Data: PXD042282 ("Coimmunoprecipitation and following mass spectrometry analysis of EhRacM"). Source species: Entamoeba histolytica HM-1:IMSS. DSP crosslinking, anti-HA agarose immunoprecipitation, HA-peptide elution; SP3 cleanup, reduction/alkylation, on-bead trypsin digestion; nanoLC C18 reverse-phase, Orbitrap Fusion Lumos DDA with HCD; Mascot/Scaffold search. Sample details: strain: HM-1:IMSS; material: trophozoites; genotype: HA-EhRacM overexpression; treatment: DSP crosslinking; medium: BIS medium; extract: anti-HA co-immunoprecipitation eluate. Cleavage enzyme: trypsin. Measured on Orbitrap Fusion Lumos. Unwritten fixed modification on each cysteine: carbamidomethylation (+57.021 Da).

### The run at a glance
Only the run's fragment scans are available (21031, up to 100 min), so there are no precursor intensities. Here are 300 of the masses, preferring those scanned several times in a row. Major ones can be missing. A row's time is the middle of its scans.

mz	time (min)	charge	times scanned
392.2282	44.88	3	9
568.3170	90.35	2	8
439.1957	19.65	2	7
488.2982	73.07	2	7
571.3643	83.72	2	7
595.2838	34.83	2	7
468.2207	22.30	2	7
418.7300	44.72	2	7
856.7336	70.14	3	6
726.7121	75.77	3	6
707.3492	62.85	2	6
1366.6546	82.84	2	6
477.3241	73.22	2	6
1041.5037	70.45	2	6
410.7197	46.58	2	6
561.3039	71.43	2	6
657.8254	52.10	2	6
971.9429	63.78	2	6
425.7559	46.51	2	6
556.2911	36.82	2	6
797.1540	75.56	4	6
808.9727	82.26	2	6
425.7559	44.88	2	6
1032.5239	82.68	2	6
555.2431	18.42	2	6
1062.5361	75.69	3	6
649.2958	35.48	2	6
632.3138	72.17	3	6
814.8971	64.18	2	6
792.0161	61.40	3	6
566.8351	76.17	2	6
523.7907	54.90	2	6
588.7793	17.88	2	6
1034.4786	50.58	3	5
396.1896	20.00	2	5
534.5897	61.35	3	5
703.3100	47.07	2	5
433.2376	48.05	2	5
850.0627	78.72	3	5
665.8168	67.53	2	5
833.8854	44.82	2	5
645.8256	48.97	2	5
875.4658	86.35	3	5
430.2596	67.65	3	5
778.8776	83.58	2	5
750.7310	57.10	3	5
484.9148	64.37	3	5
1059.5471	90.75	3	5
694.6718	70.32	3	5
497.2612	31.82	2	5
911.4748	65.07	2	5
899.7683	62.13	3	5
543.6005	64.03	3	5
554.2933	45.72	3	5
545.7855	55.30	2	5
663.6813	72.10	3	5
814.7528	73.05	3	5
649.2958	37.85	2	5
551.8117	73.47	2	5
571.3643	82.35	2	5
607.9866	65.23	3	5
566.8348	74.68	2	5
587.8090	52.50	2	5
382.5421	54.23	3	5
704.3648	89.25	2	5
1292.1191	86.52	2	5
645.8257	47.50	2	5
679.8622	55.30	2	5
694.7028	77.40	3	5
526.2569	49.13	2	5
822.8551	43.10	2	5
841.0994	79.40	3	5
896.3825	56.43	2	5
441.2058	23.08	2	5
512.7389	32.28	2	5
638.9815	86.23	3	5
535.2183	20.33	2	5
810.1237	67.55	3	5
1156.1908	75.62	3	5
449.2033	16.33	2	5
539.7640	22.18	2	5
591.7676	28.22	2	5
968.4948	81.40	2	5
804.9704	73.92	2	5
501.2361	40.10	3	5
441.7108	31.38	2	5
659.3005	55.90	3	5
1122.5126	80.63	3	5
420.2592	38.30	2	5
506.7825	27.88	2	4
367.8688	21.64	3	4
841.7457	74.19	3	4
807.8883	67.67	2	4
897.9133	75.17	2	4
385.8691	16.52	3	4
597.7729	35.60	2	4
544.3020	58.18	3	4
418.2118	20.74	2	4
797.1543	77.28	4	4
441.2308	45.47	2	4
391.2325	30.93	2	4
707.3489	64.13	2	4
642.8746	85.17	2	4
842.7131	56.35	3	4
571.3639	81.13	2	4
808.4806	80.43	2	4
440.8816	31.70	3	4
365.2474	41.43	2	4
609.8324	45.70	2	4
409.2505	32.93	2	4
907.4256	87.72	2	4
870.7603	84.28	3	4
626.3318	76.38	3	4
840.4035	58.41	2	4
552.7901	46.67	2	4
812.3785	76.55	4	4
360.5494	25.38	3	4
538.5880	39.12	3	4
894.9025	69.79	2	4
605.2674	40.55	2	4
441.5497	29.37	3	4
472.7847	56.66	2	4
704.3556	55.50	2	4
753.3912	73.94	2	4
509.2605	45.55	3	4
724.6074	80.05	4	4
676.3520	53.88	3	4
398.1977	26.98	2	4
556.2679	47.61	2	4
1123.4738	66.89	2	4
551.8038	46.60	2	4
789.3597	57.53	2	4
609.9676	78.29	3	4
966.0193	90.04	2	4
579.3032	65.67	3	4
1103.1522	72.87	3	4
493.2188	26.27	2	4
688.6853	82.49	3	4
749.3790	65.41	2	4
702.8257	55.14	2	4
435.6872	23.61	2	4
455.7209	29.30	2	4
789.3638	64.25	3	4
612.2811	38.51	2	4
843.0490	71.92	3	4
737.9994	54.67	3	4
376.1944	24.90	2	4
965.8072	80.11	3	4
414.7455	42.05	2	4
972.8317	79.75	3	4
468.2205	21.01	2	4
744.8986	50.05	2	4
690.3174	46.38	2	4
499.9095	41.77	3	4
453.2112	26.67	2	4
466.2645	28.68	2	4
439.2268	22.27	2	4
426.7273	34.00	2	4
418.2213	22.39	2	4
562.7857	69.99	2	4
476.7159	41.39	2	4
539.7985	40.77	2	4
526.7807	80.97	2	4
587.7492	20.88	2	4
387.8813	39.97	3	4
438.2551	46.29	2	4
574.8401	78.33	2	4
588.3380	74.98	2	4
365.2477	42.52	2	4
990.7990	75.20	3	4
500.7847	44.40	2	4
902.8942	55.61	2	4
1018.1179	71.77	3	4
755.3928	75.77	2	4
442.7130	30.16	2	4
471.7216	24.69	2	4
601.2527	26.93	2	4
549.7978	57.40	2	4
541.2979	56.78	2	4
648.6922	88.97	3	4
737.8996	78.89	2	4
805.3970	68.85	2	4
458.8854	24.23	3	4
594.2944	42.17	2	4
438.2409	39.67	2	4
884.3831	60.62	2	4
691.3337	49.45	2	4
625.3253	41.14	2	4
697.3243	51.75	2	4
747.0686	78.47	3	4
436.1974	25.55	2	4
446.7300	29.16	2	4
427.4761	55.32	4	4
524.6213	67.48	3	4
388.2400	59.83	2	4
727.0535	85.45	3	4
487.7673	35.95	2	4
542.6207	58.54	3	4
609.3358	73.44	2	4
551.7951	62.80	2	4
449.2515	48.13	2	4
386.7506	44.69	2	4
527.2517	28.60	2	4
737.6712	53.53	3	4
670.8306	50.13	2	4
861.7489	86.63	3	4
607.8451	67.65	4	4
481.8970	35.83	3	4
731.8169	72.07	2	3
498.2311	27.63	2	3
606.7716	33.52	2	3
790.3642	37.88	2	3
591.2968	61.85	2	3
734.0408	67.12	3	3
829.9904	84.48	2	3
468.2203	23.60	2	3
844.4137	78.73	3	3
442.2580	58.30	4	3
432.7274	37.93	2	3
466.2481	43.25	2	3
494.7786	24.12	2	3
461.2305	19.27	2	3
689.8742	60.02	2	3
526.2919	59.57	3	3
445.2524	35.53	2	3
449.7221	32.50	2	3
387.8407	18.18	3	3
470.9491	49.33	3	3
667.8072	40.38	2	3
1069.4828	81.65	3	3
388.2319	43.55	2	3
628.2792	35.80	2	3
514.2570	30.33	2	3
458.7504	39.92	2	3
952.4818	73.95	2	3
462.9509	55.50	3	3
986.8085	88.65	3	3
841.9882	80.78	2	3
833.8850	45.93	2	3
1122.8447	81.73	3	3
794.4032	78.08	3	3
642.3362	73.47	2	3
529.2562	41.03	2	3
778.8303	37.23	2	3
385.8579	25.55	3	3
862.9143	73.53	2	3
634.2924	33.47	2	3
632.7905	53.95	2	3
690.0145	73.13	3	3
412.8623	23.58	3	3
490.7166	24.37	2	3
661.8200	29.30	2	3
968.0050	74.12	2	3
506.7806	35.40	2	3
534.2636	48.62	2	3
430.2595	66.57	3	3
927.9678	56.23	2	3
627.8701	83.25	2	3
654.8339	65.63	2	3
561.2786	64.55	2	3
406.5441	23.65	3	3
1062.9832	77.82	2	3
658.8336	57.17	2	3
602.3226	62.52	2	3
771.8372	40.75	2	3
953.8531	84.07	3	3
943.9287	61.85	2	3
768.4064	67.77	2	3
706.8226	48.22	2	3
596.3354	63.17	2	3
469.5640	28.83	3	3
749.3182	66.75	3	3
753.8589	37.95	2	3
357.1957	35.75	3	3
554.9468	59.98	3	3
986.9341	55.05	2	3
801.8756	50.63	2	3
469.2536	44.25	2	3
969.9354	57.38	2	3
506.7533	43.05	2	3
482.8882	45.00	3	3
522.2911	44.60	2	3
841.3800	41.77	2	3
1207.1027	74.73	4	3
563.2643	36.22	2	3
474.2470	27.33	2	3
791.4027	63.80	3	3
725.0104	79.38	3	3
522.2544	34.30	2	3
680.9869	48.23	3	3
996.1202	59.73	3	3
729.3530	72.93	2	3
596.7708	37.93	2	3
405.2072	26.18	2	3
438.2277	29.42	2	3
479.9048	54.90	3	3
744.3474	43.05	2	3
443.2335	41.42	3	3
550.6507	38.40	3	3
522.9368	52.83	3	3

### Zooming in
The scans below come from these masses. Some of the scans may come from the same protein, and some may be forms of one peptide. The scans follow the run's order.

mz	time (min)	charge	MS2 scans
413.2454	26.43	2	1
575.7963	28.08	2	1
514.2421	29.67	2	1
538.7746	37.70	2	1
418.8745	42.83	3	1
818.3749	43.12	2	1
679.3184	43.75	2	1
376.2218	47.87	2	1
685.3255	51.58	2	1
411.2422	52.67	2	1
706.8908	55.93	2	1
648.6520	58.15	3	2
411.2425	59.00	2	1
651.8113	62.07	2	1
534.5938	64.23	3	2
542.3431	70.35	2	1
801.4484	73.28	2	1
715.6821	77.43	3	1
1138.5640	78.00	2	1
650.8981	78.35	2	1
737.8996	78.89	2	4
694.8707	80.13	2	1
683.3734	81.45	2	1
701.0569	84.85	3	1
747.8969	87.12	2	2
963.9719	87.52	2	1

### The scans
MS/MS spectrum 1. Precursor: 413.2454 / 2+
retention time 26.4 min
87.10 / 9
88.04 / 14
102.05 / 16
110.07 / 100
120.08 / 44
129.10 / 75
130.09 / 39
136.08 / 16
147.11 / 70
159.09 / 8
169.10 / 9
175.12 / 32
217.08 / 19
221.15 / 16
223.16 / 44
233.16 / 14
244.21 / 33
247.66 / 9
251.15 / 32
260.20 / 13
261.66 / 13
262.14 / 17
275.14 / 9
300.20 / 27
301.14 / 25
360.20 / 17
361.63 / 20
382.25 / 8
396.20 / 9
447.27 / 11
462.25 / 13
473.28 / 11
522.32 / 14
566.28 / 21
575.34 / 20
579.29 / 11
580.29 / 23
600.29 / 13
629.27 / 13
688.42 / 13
Annotated peaks: 88.04 (D immonium), 110.07 (H immonium), 129.10 (y1-H2O), 130.09 (y1-NH3), 147.11 (y1), 223.16 (a2), 251.15 (b2), 262.14 (y2), 447.27 (b4-H2O), 462.25 (y4), 575.34 (y5), 688.42 (y6)
Suggested sequence: HIITVDK (99%)
From: Uncharacterized protein (EHI_098390, C4LXC1)

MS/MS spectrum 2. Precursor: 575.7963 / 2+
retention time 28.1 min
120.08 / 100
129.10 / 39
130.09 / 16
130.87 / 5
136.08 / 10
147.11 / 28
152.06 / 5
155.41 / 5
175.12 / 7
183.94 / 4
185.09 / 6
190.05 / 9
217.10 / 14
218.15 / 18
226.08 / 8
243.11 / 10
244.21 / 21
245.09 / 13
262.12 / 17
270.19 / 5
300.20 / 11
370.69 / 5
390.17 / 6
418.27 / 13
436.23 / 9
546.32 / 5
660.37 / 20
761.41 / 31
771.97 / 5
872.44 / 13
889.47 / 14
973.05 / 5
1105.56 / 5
Annotated peaks: 120.08 (F immonium), 129.10 (y1-H2O), 130.09 (y1-NH3), 147.11 (y1), 218.15 (y2), 243.11 (internal NQ), 245.09 (b2-NH3), 262.12 (b2), 390.17 (b3), 418.27 (y4), 436.23 (y8-H2O(2+)), 546.32 (y5), 660.37 (y6), 761.41 (y7), 872.44 (y8-NH3), 889.47 (y8)
Suggested sequence: FNQTNQSLAK (99%)
From: Uncharacterized protein (EHI_030890, C4M1F6)

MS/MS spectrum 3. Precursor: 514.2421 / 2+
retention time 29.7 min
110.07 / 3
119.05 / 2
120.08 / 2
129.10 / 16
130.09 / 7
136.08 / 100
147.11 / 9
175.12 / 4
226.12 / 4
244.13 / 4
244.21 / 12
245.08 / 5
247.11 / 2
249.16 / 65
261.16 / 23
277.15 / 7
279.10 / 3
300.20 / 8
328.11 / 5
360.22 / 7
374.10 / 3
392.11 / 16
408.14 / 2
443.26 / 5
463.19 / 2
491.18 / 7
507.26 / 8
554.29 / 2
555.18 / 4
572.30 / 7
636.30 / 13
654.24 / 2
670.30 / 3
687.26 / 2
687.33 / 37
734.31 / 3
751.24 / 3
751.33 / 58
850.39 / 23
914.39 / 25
Annotated peaks: 129.10 (y1-H2O), 130.09 (y1-NH3), 136.08 (Y immonium), 147.11 (y1), 244.13 (y2-NH3), 245.08 (internal DE), 247.11 (internal M[Oxidation]V), 249.16 (a2), 261.16 (y2), 277.15 (b2), 279.10 (internal YD), 360.22 (y3), 374.10 (internal DEM[Oxidation]-H2O), 392.11 (internal DEM[Oxidation]), 408.14 (internal YDE), 443.26 (y4-CH4SO), 491.18 (internal DEM[Oxidation]V), 507.26 (y4), 555.18 (internal YDEM[Oxidation]), 572.30 (y5-CH4SO), 636.30 (y5), 687.33 (y6-CH4SO), 734.31 (y6-NH3), 751.33 (y6), 850.39 (y7-CH4SO), 914.39 (y7)
Suggested sequence: LYDEM[Oxidation]VNK (99%)
From: Uncharacterized protein (EHI_035730, B1N2Z1)

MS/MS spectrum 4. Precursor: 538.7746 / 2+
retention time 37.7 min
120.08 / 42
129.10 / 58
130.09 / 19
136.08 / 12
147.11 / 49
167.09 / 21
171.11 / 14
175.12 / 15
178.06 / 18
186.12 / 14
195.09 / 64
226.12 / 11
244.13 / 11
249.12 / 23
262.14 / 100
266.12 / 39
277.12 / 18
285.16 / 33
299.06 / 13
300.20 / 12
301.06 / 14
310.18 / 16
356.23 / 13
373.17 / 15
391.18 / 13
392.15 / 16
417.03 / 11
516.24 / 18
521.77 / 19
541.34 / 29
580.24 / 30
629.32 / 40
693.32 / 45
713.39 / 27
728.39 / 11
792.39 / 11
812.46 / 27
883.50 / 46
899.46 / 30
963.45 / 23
Annotated peaks: 171.11 (b2), 175.12 (y1), 285.16 (b3), 516.24 (y4-CH4SO), 580.24 (y4), 629.32 (y5-CH4SO), 693.32 (y5), 728.39 (y6-CH4SO), 792.39 (y6), 899.46 (y8-CH4SO), 963.45 (y8)
Suggested sequence: IGNVIEEM[Oxidation]R (99%)
From: Uncharacterized protein (EHI_035730, B1N2Z1)

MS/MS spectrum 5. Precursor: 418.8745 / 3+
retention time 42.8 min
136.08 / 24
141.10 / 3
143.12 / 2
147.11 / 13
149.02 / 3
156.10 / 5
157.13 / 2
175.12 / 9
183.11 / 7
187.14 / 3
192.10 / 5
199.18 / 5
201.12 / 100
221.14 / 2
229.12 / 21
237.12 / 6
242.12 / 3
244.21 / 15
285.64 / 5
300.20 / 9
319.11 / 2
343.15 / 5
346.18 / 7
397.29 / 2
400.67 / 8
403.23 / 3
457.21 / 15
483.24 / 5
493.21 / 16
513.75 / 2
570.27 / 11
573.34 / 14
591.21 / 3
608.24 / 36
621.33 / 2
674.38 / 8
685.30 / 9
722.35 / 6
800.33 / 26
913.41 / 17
Annotated peaks: 175.12 (y1), 201.12 (a2), 229.12 (b2), 242.12 (y4(2+)), 285.64 (y5(2+)), 343.15 (y6(2+)), 346.18 (y3), 400.67 (y7(2+)), 457.21 (y8(2+)), 483.24 (y4), 513.75 (y9(2+)), 570.27 (y5), 685.30 (y6), 800.33 (y7), 913.41 (y8)
Suggested sequence: IDILDDSHGNR (99%)
From: Uncharacterized protein (EHI_035730, B1N2Z1)

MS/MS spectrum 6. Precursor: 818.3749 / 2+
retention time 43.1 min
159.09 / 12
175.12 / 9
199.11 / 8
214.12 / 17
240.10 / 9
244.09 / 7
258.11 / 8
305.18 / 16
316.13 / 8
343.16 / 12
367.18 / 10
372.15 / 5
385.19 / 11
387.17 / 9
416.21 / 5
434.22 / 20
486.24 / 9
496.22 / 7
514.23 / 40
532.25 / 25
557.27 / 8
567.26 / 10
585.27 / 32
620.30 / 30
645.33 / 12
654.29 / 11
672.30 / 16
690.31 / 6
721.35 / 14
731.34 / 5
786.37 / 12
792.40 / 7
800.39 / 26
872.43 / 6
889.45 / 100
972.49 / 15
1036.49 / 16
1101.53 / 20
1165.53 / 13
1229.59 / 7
Annotated peaks: 175.12 (y1), 214.12 (b2), 240.10 (internal EQ-H2O), 244.09 (internal NE), 258.11 (internal EQ), 343.16 (b3), 372.15 (internal NEQ), 532.25 (y4), 645.33 (y5), 786.37 (precursor-CH4SO(2+)), 792.40 (y6), 872.43 (y7-NH3), 889.45 (y7), 972.49 (y8-CH4SO), 1036.49 (y8), 1101.53 (y9-CH4SO), 1165.53 (y9), 1229.59 (y10-CH4SO)
Suggested sequence: VNEQEM[Oxidation]PFINNER (99%)
From: Uncharacterized protein (EHI_035730, B1N2Z1)

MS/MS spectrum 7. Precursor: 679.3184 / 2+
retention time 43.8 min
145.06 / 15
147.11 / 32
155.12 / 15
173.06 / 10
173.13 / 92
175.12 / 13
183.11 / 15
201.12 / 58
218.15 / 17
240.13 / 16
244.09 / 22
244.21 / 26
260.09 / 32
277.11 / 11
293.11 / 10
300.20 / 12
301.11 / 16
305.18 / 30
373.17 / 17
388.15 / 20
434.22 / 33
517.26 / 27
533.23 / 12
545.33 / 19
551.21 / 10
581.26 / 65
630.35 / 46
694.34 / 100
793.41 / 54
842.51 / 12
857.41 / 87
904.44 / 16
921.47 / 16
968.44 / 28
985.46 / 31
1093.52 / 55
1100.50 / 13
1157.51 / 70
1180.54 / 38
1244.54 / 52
Annotated peaks: 145.06 (internal SG), 147.11 (y1), 173.06 (internal GD), 173.13 (a2), 183.11 (b2-H2O), 201.12 (b2), 218.15 (y2), 240.13 (b3-H2O), 244.09 (internal DQ), 260.09 (internal SGD), 301.11 (internal GDQ), 305.18 (y3), 373.17 (b4), 388.15 (internal SGDQ), 434.22 (y4), 517.26 (y5-CH4SO), 581.26 (y5), 630.35 (y6-CH4SO), 694.34 (y6), 793.41 (y7-CH4SO), 857.41 (y7), 921.47 (y8-CH4SO), 968.44 (y8-NH3), 985.46 (y8), 1093.52 (y10-CH4SO), 1100.50 (y9), 1157.51 (y10), 1180.54 (y11-CH4SO), 1244.54 (y11)
Suggested sequence: LSGDQYLM[Oxidation]ESAK (99%)
From: Uncharacterized protein (EHI_035730, B1N2Z1)

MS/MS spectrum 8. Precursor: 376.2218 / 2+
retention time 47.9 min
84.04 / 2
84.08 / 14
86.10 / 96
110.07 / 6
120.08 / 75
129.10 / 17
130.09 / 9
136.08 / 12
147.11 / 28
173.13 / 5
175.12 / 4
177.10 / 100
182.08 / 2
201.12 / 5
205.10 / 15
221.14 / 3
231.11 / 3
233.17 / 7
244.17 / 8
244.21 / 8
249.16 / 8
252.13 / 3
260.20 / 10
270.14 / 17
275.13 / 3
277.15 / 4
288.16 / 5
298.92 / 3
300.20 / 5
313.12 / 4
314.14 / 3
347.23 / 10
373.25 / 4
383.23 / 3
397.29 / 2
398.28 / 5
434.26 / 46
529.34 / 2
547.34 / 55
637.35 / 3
Annotated peaks: 84.08 (K-NH3 immonium), 86.10 (L/I immonium), 120.08 (F immonium), 129.10 (y1-H2O), 130.09 (y1-NH3), 147.11 (y1), 173.13 (internal IS-CO), 177.10 (a2), 201.12 (internal IS), 205.10 (b2), 260.20 (y2), 270.14 (internal ISS-H2O), 288.16 (internal ISS), 347.23 (y3), 434.26 (y4), 529.34 (y5-H2O), 547.34 (y5)
Suggested sequence: GFISSIK (99%)
From: Uncharacterized protein (EHI_035730, B1N2Z1)

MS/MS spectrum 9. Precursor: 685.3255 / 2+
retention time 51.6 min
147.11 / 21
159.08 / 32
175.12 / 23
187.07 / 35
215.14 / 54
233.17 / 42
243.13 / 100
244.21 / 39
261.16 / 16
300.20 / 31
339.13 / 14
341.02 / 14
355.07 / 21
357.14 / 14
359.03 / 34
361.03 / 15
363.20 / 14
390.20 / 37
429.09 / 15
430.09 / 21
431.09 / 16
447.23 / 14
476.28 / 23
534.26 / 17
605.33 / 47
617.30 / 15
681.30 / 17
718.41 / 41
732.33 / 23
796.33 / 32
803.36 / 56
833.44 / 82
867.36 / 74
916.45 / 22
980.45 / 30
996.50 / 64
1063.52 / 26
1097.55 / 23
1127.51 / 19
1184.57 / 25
Annotated peaks: 175.12 (y1), 215.14 (a2), 243.13 (b2), 390.20 (b3), 447.23 (y4), 534.26 (y5), 617.30 (y6-CH4SO), 681.30 (y6), 732.33 (y7-CH4SO), 796.33 (y7), 803.36 (y8-CH4SO), 867.36 (y8), 916.45 (y9-CH4SO), 980.45 (b9), 1063.52 (y10-CH4SO), 1127.51 (y10)
Suggested sequence: LEFIADM[Oxidation]SGTNR (99%)
From: Uncharacterized protein (EHI_035730, B1N2Z1)

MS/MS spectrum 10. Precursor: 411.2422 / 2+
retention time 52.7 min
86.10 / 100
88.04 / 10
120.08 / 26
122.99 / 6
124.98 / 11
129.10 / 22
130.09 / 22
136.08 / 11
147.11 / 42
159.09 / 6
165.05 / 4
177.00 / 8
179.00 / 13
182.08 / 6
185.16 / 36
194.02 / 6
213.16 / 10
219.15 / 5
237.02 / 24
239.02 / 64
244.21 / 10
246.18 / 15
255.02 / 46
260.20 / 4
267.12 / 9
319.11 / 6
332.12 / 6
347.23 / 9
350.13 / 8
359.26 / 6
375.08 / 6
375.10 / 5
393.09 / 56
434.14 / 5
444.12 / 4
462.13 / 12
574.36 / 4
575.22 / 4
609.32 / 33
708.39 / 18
Annotated peaks: 86.10 (L/I immonium), 88.04 (D immonium), 120.08 (F immonium), 129.10 (y1-H2O), 130.09 (y1-NH3), 147.11 (y1), 185.16 (a2), 213.16 (b2), 260.20 (y2), 332.12 (internal FDS-H2O), 347.23 (y3), 350.13 (internal FDS), 609.32 (y5), 708.39 (y6)
Suggested sequence: IVFDSIK (80%)
From: Uncharacterized protein (EHI_098390, C4LXC1), if the peptide is right

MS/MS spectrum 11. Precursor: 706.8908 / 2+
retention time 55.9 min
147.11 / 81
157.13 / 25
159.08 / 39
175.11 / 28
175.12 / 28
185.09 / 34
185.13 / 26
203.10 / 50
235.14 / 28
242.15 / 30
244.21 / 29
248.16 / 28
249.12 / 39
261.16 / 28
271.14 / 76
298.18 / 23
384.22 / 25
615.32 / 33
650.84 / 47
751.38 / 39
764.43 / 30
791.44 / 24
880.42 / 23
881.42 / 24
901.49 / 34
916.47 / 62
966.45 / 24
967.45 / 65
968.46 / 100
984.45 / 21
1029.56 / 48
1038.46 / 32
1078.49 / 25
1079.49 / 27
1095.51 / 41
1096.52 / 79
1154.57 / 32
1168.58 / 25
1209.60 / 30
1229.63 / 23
Annotated peaks: 147.11 (y1), 261.16 (y2), 271.14 (b3), 384.22 (b4), 916.47 (y8), 1029.56 (y9)
Suggested sequence: AAQIIGNEELLNK (90%)
From: DEAD/DEAH box helicase, putative (EHI_125170, C4M620)

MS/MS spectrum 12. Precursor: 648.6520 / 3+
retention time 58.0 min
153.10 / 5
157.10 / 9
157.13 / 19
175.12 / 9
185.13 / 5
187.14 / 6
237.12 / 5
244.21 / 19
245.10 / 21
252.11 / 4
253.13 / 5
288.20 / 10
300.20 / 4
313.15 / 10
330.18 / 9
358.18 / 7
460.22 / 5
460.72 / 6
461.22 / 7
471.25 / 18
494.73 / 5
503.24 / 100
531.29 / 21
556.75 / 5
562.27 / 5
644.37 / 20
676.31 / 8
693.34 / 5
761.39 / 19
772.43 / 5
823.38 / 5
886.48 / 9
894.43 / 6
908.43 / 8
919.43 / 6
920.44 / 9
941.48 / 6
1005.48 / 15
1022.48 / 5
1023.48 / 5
Annotated peaks: 157.10 (b2), 175.12 (y1), 288.20 (y2), 531.29 (y4), 644.37 (y5), 772.43 (y6), 894.43 (y14(2+))
Suggested sequence: GVLENHNFM[Oxidation]NQINELR (90%)
From: Uncharacterized protein (EHI_035730, B1N2Z1)

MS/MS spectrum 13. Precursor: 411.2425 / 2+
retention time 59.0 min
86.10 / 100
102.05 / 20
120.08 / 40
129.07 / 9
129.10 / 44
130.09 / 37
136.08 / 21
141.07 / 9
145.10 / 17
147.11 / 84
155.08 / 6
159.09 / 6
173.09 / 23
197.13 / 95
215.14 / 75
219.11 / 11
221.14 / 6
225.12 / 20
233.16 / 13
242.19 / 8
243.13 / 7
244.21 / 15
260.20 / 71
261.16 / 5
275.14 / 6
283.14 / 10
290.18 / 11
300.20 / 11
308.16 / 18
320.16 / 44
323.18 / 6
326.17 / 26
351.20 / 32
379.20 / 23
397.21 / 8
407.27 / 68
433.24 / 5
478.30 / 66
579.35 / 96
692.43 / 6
Annotated peaks: 86.10 (L/I immonium), 102.05 (a1), 120.08 (F immonium), 129.10 (y1-H2O), 130.09 (y1-NH3), 145.10 (internal TA-CO), 147.11 (y1), 155.08 (internal TA-H2O), 173.09 (internal TA), 215.14 (a2), 219.11 (internal AF), 225.12 (b2-H2O), 233.16 (internal FL-CO), 242.19 (y2-H2O), 243.13 (b2), 260.20 (y2), 261.16 (internal FL), 290.18 (y5(2+)), 320.16 (internal TAF), 326.17 (b3-H2O), 397.21 (b4-H2O), 407.27 (y3), 433.24 (internal LTAF), 478.30 (y4), 579.35 (y5), 692.43 (y6)
Suggested sequence: ELTAFLK (98%)
From: EF-hand calcium-binding domain containing protein (EHI_173470, C4M6I6)

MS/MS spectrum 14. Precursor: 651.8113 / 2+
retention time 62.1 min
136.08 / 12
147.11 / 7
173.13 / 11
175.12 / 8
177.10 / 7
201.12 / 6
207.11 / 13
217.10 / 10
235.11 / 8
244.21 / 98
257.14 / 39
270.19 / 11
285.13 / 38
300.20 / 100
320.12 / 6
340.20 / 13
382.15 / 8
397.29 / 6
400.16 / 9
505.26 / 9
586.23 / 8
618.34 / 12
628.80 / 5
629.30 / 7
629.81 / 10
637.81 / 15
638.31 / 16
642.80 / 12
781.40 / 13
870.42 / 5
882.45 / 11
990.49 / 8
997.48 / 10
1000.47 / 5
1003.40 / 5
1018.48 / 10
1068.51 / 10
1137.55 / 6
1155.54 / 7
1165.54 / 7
Annotated peaks: 136.08 (Y immonium), 175.12 (y1), 207.11 (a2), 217.10 (b2-H2O), 235.11 (b2), 505.26 (y4), 618.34 (y5), 642.80 (precursor-H2O(2+)), 781.40 (y6), 882.45 (y7), 997.48 (y8), 1068.51 (y9), 1155.54 (y10)
Suggested sequence: FSADTYLACVR (99%)
From: Uncharacterized protein (EHI_098390, C4LXC1)

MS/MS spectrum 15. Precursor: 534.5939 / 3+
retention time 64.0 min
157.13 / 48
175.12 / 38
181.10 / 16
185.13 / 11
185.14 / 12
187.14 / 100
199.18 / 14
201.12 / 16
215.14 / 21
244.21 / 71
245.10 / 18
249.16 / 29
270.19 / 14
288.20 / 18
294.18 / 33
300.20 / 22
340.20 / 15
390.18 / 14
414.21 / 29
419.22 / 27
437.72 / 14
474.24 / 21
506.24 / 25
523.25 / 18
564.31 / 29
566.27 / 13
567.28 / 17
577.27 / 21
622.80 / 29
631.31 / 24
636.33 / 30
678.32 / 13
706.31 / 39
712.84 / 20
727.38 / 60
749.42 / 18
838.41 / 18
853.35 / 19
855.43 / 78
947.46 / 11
Annotated peaks: 294.18 (y2), 414.21 (b3), 523.25 (y4), 577.27 (b4), 636.33 (y5), 678.32 (a5), 706.31 (b5), 749.42 (y6), 853.35 (b6)
Suggested sequence: RQEYEM[Oxidation]LLNDFK (99%)
From: Uncharacterized protein (EHI_035730, B1N2Z1)

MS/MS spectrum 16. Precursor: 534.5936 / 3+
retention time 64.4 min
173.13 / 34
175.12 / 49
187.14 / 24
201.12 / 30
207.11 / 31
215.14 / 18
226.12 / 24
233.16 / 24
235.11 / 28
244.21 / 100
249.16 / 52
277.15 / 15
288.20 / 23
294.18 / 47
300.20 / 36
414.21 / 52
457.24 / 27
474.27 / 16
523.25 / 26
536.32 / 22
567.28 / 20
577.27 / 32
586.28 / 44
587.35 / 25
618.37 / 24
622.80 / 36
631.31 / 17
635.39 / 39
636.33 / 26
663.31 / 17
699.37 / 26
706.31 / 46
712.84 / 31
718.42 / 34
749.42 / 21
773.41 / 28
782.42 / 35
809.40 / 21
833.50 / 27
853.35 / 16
Same precursor as scan 15 and at about the same time. Shared peaks include scan 15's b3, b4, b5, b6, y2, y4, y5 and y6.
Annotated peaks: 277.15 (y2-NH3), 294.18 (y2), 414.21 (b3), 523.25 (y4), 577.27 (b4), 636.33 (y5), 706.31 (b5), 749.42 (y6), 853.35 (b6)
Suggested sequence: RQEYEM[Oxidation]LLNDFK (99%)
From: Uncharacterized protein (EHI_035730, B1N2Z1)

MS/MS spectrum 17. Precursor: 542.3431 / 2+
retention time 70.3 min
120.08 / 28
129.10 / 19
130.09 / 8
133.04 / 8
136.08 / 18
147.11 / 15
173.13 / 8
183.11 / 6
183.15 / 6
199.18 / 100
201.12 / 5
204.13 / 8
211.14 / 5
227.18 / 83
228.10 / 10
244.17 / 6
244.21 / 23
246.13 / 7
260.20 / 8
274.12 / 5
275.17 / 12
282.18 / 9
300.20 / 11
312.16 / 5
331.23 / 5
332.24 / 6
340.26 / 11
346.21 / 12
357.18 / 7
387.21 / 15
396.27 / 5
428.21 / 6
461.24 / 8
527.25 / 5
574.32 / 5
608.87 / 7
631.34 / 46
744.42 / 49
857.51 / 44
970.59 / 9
Annotated peaks: 129.10 (y1-H2O), 130.09 (y1-NH3), 147.11 (y1), 199.18 (a2), 204.13 (y2), 227.18 (b2), 275.17 (y3), 340.26 (b3), 346.21 (y4), 357.18 (internal GLDA), 461.24 (y5), 574.32 (y6), 631.34 (y7), 744.42 (y8), 857.51 (y9), 970.59 (y10)
Suggested sequence: ILILGLDAAGK (99%)
From: ADP-ribosylation factor-like protein 1 (EHI_092730, A0A8U0WQ42)

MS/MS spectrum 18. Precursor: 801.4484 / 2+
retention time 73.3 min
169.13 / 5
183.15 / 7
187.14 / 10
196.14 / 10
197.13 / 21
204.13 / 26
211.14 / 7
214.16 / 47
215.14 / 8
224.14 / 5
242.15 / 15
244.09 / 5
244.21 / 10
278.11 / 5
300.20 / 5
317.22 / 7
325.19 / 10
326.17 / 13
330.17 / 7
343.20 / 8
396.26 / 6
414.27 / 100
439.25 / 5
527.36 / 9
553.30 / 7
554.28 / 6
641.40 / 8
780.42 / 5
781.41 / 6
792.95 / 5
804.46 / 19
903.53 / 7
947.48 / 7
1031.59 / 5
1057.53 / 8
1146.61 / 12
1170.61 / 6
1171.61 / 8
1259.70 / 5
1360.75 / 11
Annotated peaks: 183.15 (internal IP-CO), 187.14 (internal IT-CO), 197.13 (internal IT-H2O), 204.13 (y2), 211.14 (internal IP), 214.16 (a2), 215.14 (internal IT), 224.14 (b2-H2O), 242.15 (b2), 244.09 (internal DQ), 278.11 (internal YN), 317.22 (y3), 325.19 (b3-H2O), 326.17 (b3-NH3), 330.17 (internal TLD), 343.20 (b3), 396.26 (y4-H2O), 414.27 (y4), 439.25 (b4-NH3), 527.36 (y5), 553.30 (b5-H2O), 554.28 (b5-NH3), 641.40 (y6), 780.42 (b7-H2O), 781.41 (b7-NH3), 804.46 (y7), 903.53 (y8), 1031.59 (y9), 1057.53 (b9-H2O), 1146.61 (y10), 1170.61 (b10-H2O), 1171.61 (b10-NH3), 1259.70 (y11), 1360.75 (y12)
Suggested sequence: QITLDQVYNIPLGK (99%)
From: Uncharacterized protein (EHI_035730, B1N2Z1)

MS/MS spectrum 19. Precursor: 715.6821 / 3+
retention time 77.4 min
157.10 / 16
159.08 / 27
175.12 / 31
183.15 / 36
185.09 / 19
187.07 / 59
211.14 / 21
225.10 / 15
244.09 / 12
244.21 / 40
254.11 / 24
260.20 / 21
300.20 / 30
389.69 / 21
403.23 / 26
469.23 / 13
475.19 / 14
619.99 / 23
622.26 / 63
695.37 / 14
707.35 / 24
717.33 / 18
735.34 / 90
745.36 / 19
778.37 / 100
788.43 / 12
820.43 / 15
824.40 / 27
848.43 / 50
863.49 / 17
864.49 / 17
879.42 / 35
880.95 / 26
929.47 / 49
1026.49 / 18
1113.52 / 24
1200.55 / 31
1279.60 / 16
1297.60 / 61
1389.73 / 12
Annotated peaks: 157.10 (internal PS-CO), 175.12 (y1), 183.15 (internal IP-CO), 185.09 (internal PS), 211.14 (internal IP), 225.10 (b2), 389.69 (y6(2+)), 403.23 (y3), 475.19 (b4), 622.26 (b5), 707.35 (a6), 717.33 (b6-H2O), 735.34 (b6), 778.37 (y6), 820.43 (a7), 848.43 (b7), 879.42 (y7), 1026.49 (y8), 1113.52 (y9), 1200.55 (y10), 1279.60 (y11-H2O), 1297.60 (y11)
Suggested sequence: HSSYFIIPSSFTPYDIDR (99%)
From: Uncharacterized protein (EHI_035730, B1N2Z1)

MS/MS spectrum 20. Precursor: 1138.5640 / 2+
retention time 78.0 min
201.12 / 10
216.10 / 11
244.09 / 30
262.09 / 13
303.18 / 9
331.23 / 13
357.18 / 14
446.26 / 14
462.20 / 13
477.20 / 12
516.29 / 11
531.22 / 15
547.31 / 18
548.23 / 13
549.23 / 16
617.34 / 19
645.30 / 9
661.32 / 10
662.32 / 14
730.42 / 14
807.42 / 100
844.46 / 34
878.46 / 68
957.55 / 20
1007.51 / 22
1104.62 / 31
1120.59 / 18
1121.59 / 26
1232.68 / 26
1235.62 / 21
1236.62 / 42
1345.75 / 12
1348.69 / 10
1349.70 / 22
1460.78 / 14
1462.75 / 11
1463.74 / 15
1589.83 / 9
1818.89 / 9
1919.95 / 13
Annotated peaks: 216.10 (a2), 244.09 (b2), 303.18 (y2), 357.18 (b3), 516.29 (y4), 617.34 (y5), 730.42 (y6), 844.46 (y7), 957.55 (y8), 1104.62 (y9), 1232.68 (y10), 1345.75 (y11), 1460.78 (y12), 1589.83 (y13), 1818.89 (y15), 1919.95 (y16)
Suggested sequence: NELTDNEDLQFLNLTNVQR (99%)
From: Uncharacterized protein (EHI_098390, C4LXC1)

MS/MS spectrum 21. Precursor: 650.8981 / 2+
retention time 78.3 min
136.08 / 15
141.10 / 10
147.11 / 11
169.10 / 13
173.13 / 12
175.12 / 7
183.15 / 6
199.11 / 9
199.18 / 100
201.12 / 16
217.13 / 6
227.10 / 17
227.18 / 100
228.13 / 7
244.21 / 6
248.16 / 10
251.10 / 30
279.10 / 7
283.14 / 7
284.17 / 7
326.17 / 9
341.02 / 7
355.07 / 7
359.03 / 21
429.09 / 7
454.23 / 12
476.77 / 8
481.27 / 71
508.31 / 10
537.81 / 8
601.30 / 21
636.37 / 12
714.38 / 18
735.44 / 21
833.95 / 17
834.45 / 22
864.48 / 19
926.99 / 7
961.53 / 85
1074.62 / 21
Annotated peaks: 147.11 (y1), 199.11 (internal PE-CO), 199.18 (a2), 227.10 (internal PE), 227.18 (b2), 228.13 (internal VQ), 248.16 (y2), 326.17 (internal PEV), 454.23 (internal PEVQ), 481.27 (y8(2+)), 508.31 (y4), 537.81 (y9(2+)), 601.30 (internal PEVQF), 636.37 (y5), 714.38 (internal PEVQFI), 735.44 (y6), 864.48 (y7), 961.53 (y8), 1074.62 (y9)
Suggested sequence: LILPEVQFITK (99%)
From: Uncharacterized protein (EHI_035730, B1N2Z1)

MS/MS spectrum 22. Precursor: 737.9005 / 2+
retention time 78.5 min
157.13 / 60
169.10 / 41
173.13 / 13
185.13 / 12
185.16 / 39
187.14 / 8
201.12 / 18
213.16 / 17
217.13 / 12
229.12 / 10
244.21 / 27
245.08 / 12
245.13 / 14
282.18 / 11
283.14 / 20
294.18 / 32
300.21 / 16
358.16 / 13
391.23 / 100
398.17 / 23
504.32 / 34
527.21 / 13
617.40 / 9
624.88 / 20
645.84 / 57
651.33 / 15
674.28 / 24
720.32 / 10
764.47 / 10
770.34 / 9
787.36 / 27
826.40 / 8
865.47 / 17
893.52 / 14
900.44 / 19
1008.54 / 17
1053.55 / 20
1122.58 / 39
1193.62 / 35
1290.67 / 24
Annotated peaks: 157.13 (a2), 169.10 (internal PA), 185.13 (b2), 217.13 (internal PF-CO), 245.08 (internal DE), 245.13 (internal PF), 282.18 (b3), 283.14 (internal PAN), 294.18 (y2), 391.23 (y3), 398.17 (internal PAND), 504.32 (y4), 527.21 (internal PANDE), 617.40 (y5), 645.84 (y11(2+)), 674.28 (internal PANDEF), 764.47 (y6), 893.52 (y7), 1008.54 (y8), 1122.58 (y9), 1193.62 (y10), 1290.67 (y11)
Suggested sequence: ALPANDEFILPFK (99%)
From: Uncharacterized protein (EHI_098390, C4LXC1)

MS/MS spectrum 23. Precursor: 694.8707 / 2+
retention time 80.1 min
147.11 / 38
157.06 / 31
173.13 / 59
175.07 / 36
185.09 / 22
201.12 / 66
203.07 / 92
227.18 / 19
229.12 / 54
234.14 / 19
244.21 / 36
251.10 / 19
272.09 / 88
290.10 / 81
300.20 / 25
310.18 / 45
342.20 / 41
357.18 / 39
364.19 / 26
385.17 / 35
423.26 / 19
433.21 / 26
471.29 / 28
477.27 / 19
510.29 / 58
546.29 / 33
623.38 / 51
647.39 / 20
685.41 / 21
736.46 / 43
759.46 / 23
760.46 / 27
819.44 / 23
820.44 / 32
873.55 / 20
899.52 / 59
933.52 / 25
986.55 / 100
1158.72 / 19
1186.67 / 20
Annotated peaks: 147.11 (y1), 173.13 (internal SL-CO), 175.07 (a2), 201.12 (internal SL), 203.07 (b2), 227.18 (internal II), 251.10 (internal SY), 272.09 (b3-H2O), 290.10 (b3), 310.18 (y2), 364.19 (internal LSY), 385.17 (b4-H2O), 423.26 (y3), 477.27 (internal LSYI), 510.29 (y4), 623.38 (y5), 736.46 (y6), 899.52 (y7), 986.55 (y8), 1186.67 (y10)
Suggested sequence: SDSLSYIISLYK (99%)
From: Uncharacterized protein (EHI_098390, C4LXC1)

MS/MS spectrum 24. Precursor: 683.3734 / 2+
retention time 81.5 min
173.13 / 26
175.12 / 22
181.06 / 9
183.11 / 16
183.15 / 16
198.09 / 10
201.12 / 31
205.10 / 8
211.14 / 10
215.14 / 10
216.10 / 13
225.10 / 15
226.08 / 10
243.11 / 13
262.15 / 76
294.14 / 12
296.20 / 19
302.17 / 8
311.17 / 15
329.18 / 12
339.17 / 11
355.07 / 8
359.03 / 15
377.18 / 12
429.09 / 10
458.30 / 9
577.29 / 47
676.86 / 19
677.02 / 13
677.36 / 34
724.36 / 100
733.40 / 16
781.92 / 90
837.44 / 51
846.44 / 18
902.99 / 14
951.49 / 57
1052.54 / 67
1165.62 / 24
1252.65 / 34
Annotated peaks: 173.13 (a2), 175.12 (y1), 183.11 (b2-H2O), 198.09 (internal TN-H2O), 201.12 (b2), 215.14 (internal LT), 216.10 (internal TN), 262.15 (y2), 296.20 (b3-H2O), 302.17 (internal SLT), 311.17 (internal LTN-H2O), 329.18 (internal LTN), 377.18 (y3), 577.29 (y5), 724.36 (y6), 837.44 (y7), 951.49 (y8), 1052.54 (y9), 1165.62 (y10), 1252.65 (y11)
Suggested sequence: ISLTNLFSIDSR (99%)
From: Uncharacterized protein (EHI_035730, B1N2Z1)

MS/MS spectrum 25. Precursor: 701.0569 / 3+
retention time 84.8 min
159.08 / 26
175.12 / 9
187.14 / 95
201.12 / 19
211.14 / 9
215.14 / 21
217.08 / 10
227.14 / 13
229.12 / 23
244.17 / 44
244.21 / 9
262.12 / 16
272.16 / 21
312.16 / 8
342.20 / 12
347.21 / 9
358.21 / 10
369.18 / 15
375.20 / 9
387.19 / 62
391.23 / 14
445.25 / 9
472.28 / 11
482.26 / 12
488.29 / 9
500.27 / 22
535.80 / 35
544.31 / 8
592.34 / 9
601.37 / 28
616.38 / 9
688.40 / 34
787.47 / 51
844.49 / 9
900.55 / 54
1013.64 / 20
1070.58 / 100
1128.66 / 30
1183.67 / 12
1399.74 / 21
Annotated peaks: 175.12 (y1), 187.14 (a2), 201.12 (internal LS), 211.14 (internal IP), 215.14 (b2), 217.08 (internal SE), 229.12 (internal ID), 244.17 (a3), 262.12 (internal GGF), 272.16 (b3), 375.20 (internal LGGF), 488.29 (y4), 535.80 (y9(2+)), 592.34 (y10(2+)), 616.38 (y5), 844.49 (y7), 1070.58 (y9), 1183.67 (y10), 1399.74 (y12)
Suggested sequence: TLGGFLLSEIPEIDKAEIR (99%)
From: Uncharacterized protein (EHI_030890, C4M1F6)
Another precursor seems to contribute: SAIDIIVSPLFPK (2+, m/z 700.41): 159.08 (b2), 387.19 (b4), 391.23 (y3), 500.27 (b5), 601.37 (y5), 688.40 (y6), 787.47 (y7), 900.55 (y8), 1013.64 (y9), 1128.66 (y10)

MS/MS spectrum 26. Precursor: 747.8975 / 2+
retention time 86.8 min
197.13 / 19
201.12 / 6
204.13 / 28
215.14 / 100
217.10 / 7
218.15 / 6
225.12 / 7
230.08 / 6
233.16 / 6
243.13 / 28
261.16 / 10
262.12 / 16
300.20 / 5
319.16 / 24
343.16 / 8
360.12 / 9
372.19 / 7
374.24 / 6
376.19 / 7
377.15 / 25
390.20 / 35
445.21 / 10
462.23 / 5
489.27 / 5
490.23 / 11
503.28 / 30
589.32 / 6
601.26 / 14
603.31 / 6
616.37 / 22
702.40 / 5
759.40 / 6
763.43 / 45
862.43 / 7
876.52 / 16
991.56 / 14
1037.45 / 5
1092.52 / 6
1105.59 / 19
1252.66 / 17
Annotated peaks: 204.13 (y2), 215.14 (a2), 225.12 (b2-H2O), 230.08 (internal ND), 233.16 (internal IF-CO), 243.13 (b2), 261.16 (internal IF), 262.12 (internal FN), 319.16 (y3), 343.16 (internal NDI), 372.19 (b3-H2O), 374.24 (internal IFL), 376.19 (internal DIF), 377.15 (internal FND), 390.20 (b3), 489.27 (internal DIFL), 490.23 (internal IFND), 503.28 (y5), 601.26 (b5-H2O), 616.37 (y6), 763.43 (y7), 876.52 (y8), 1105.59 (b9), 1252.66 (y11)
Suggested sequence: EIFNDIFLLADGK (99%)
From: EF-hand calcium-binding domain containing protein (EHI_173470, C4M6I6)

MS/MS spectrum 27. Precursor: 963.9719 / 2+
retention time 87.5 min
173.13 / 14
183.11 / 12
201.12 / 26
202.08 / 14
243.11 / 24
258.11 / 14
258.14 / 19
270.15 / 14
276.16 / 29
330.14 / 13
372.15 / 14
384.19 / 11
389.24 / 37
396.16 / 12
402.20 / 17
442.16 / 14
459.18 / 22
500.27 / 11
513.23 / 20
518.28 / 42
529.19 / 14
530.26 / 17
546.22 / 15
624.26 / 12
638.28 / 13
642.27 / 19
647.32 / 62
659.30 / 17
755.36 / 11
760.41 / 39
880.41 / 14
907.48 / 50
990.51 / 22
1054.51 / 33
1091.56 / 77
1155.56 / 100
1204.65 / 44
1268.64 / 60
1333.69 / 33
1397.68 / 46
Annotated peaks: 173.13 (a2), 183.11 (b2-H2O), 201.12 (b2), 202.08 (internal SN), 243.11 (internal NQ), 258.11 (internal QE), 258.14 (y2-H2O), 270.15 (b3-H2O), 276.16 (y2), 330.14 (internal SNQ), 372.15 (internal NQE), 384.19 (b4-H2O), 389.24 (y3), 396.16 (internal TM[Oxidation]F), 402.20 (b4), 459.18 (internal SNQE), 500.27 (y4-H2O), 513.23 (b5-NH3), 518.28 (y4), 530.26 (b5), 642.27 (b6-NH3), 647.32 (y5), 659.30 (b6), 760.41 (y6), 907.48 (y7), 990.51 (y8-CH4SO), 1054.51 (y8), 1091.56 (y9-CH4SO), 1155.56 (y9), 1204.65 (y10-CH4SO), 1268.64 (y10), 1333.69 (y11-CH4SO), 1397.68 (y11)
Suggested sequence: LSSNQEITM[Oxidation]FIEELEK (99%)
From: Uncharacterized protein (EHI_035730, B1N2Z1)

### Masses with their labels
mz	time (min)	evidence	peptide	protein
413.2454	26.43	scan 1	HIITVDK	Uncharacterized protein (C4LXC1)
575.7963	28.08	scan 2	FNQTNQSLAK	Uncharacterized protein (C4M1F6)
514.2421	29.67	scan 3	LYDEM[Oxidation]VNK	Uncharacterized protein (B1N2Z1)
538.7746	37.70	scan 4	IGNVIEEM[Oxidation]R	Uncharacterized protein (B1N2Z1)
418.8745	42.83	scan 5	IDILDDSHGNR	Uncharacterized protein (B1N2Z1)
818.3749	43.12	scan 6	VNEQEM[Oxidation]PFINNER	Uncharacterized protein (B1N2Z1)
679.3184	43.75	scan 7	LSGDQYLM[Oxidation]ESAK	Uncharacterized protein (B1N2Z1)
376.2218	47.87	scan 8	GFISSIK	Uncharacterized protein (B1N2Z1)
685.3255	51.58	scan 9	LEFIADM[Oxidation]SGTNR	Uncharacterized protein (B1N2Z1)
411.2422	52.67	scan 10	IVFDSIK (uncertain)	Uncharacterized protein (C4LXC1), if the peptide is right
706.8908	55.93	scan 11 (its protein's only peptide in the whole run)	AAQIIGNEELLNK	DEAD/DEAH box helicase, putative (C4M620) (rests on one peptide)
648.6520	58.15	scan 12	GVLENHNFM[Oxidation]NQINELR	Uncharacterized protein (B1N2Z1)
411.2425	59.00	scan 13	ELTAFLK	EF-hand calcium-binding domain containing protein (C4M6I6)
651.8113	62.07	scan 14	FSADTYLACVR	Uncharacterized protein (C4LXC1)
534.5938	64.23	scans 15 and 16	RQEYEM[Oxidation]LLNDFK	Uncharacterized protein (B1N2Z1)
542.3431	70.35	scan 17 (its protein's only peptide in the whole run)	ILILGLDAAGK	ADP-ribosylation factor-like protein 1 (A0A8U0WQ42) (rests on one peptide)
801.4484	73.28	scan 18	QITLDQVYNIPLGK	Uncharacterized protein (B1N2Z1)
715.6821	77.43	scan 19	HSSYFIIPSSFTPYDIDR	Uncharacterized protein (B1N2Z1)
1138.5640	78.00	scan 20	NELTDNEDLQFLNLTNVQR	Uncharacterized protein (C4LXC1)
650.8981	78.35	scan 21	LILPEVQFITK	Uncharacterized protein (B1N2Z1)
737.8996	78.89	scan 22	ALPANDEFILPFK	Uncharacterized protein (C4LXC1)
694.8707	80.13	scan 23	SDSLSYIISLYK	Uncharacterized protein (C4LXC1)
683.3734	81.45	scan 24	ISLTNLFSIDSR	Uncharacterized protein (B1N2Z1)
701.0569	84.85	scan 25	TLGGFLLSEIPEIDKAEIR	Uncharacterized protein (C4M1F6)
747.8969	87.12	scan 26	EIFNDIFLLADGK	EF-hand calcium-binding domain containing protein (C4M6I6)
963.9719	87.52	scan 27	LSSNQEITM[Oxidation]FIEELEK	Uncharacterized protein (B1N2Z1)

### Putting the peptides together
- Scans 1, 14, 20, 22 and 23: 5 peptides of Uncharacterized protein (EHI_098390, C4LXC1). These scans cover residues 216-227, 330-342, 352-358, 388-406 and 561-571 of its 601 residues. Scan 10 may belong here too.
- Scans 2 and 25: 2 peptides of Uncharacterized protein (EHI_030890, C4M1F6). These scans cover residues 307-325 and 428-437 of its 463 residues.
- Scans 3, 4, 5, 6, 7, 8, 9, 12, 15, 16, 18, 19, 21, 24 and 27: 14 peptides of Uncharacterized protein (EHI_035730, B1N2Z1). These scans cover residues 40-50, 125-154, 157-167, 241-256, 259-274, 338-349, 376-402, 406-417, 443-449, 491-502, 575-583 and 621-628 of its 679 residues.
- Scans 13 and 26: 2 peptides of EF-hand calcium-binding domain containing protein (EHI_173470, C4M6I6). These scans cover residues 46-58 and 111-117 of its 155 residues.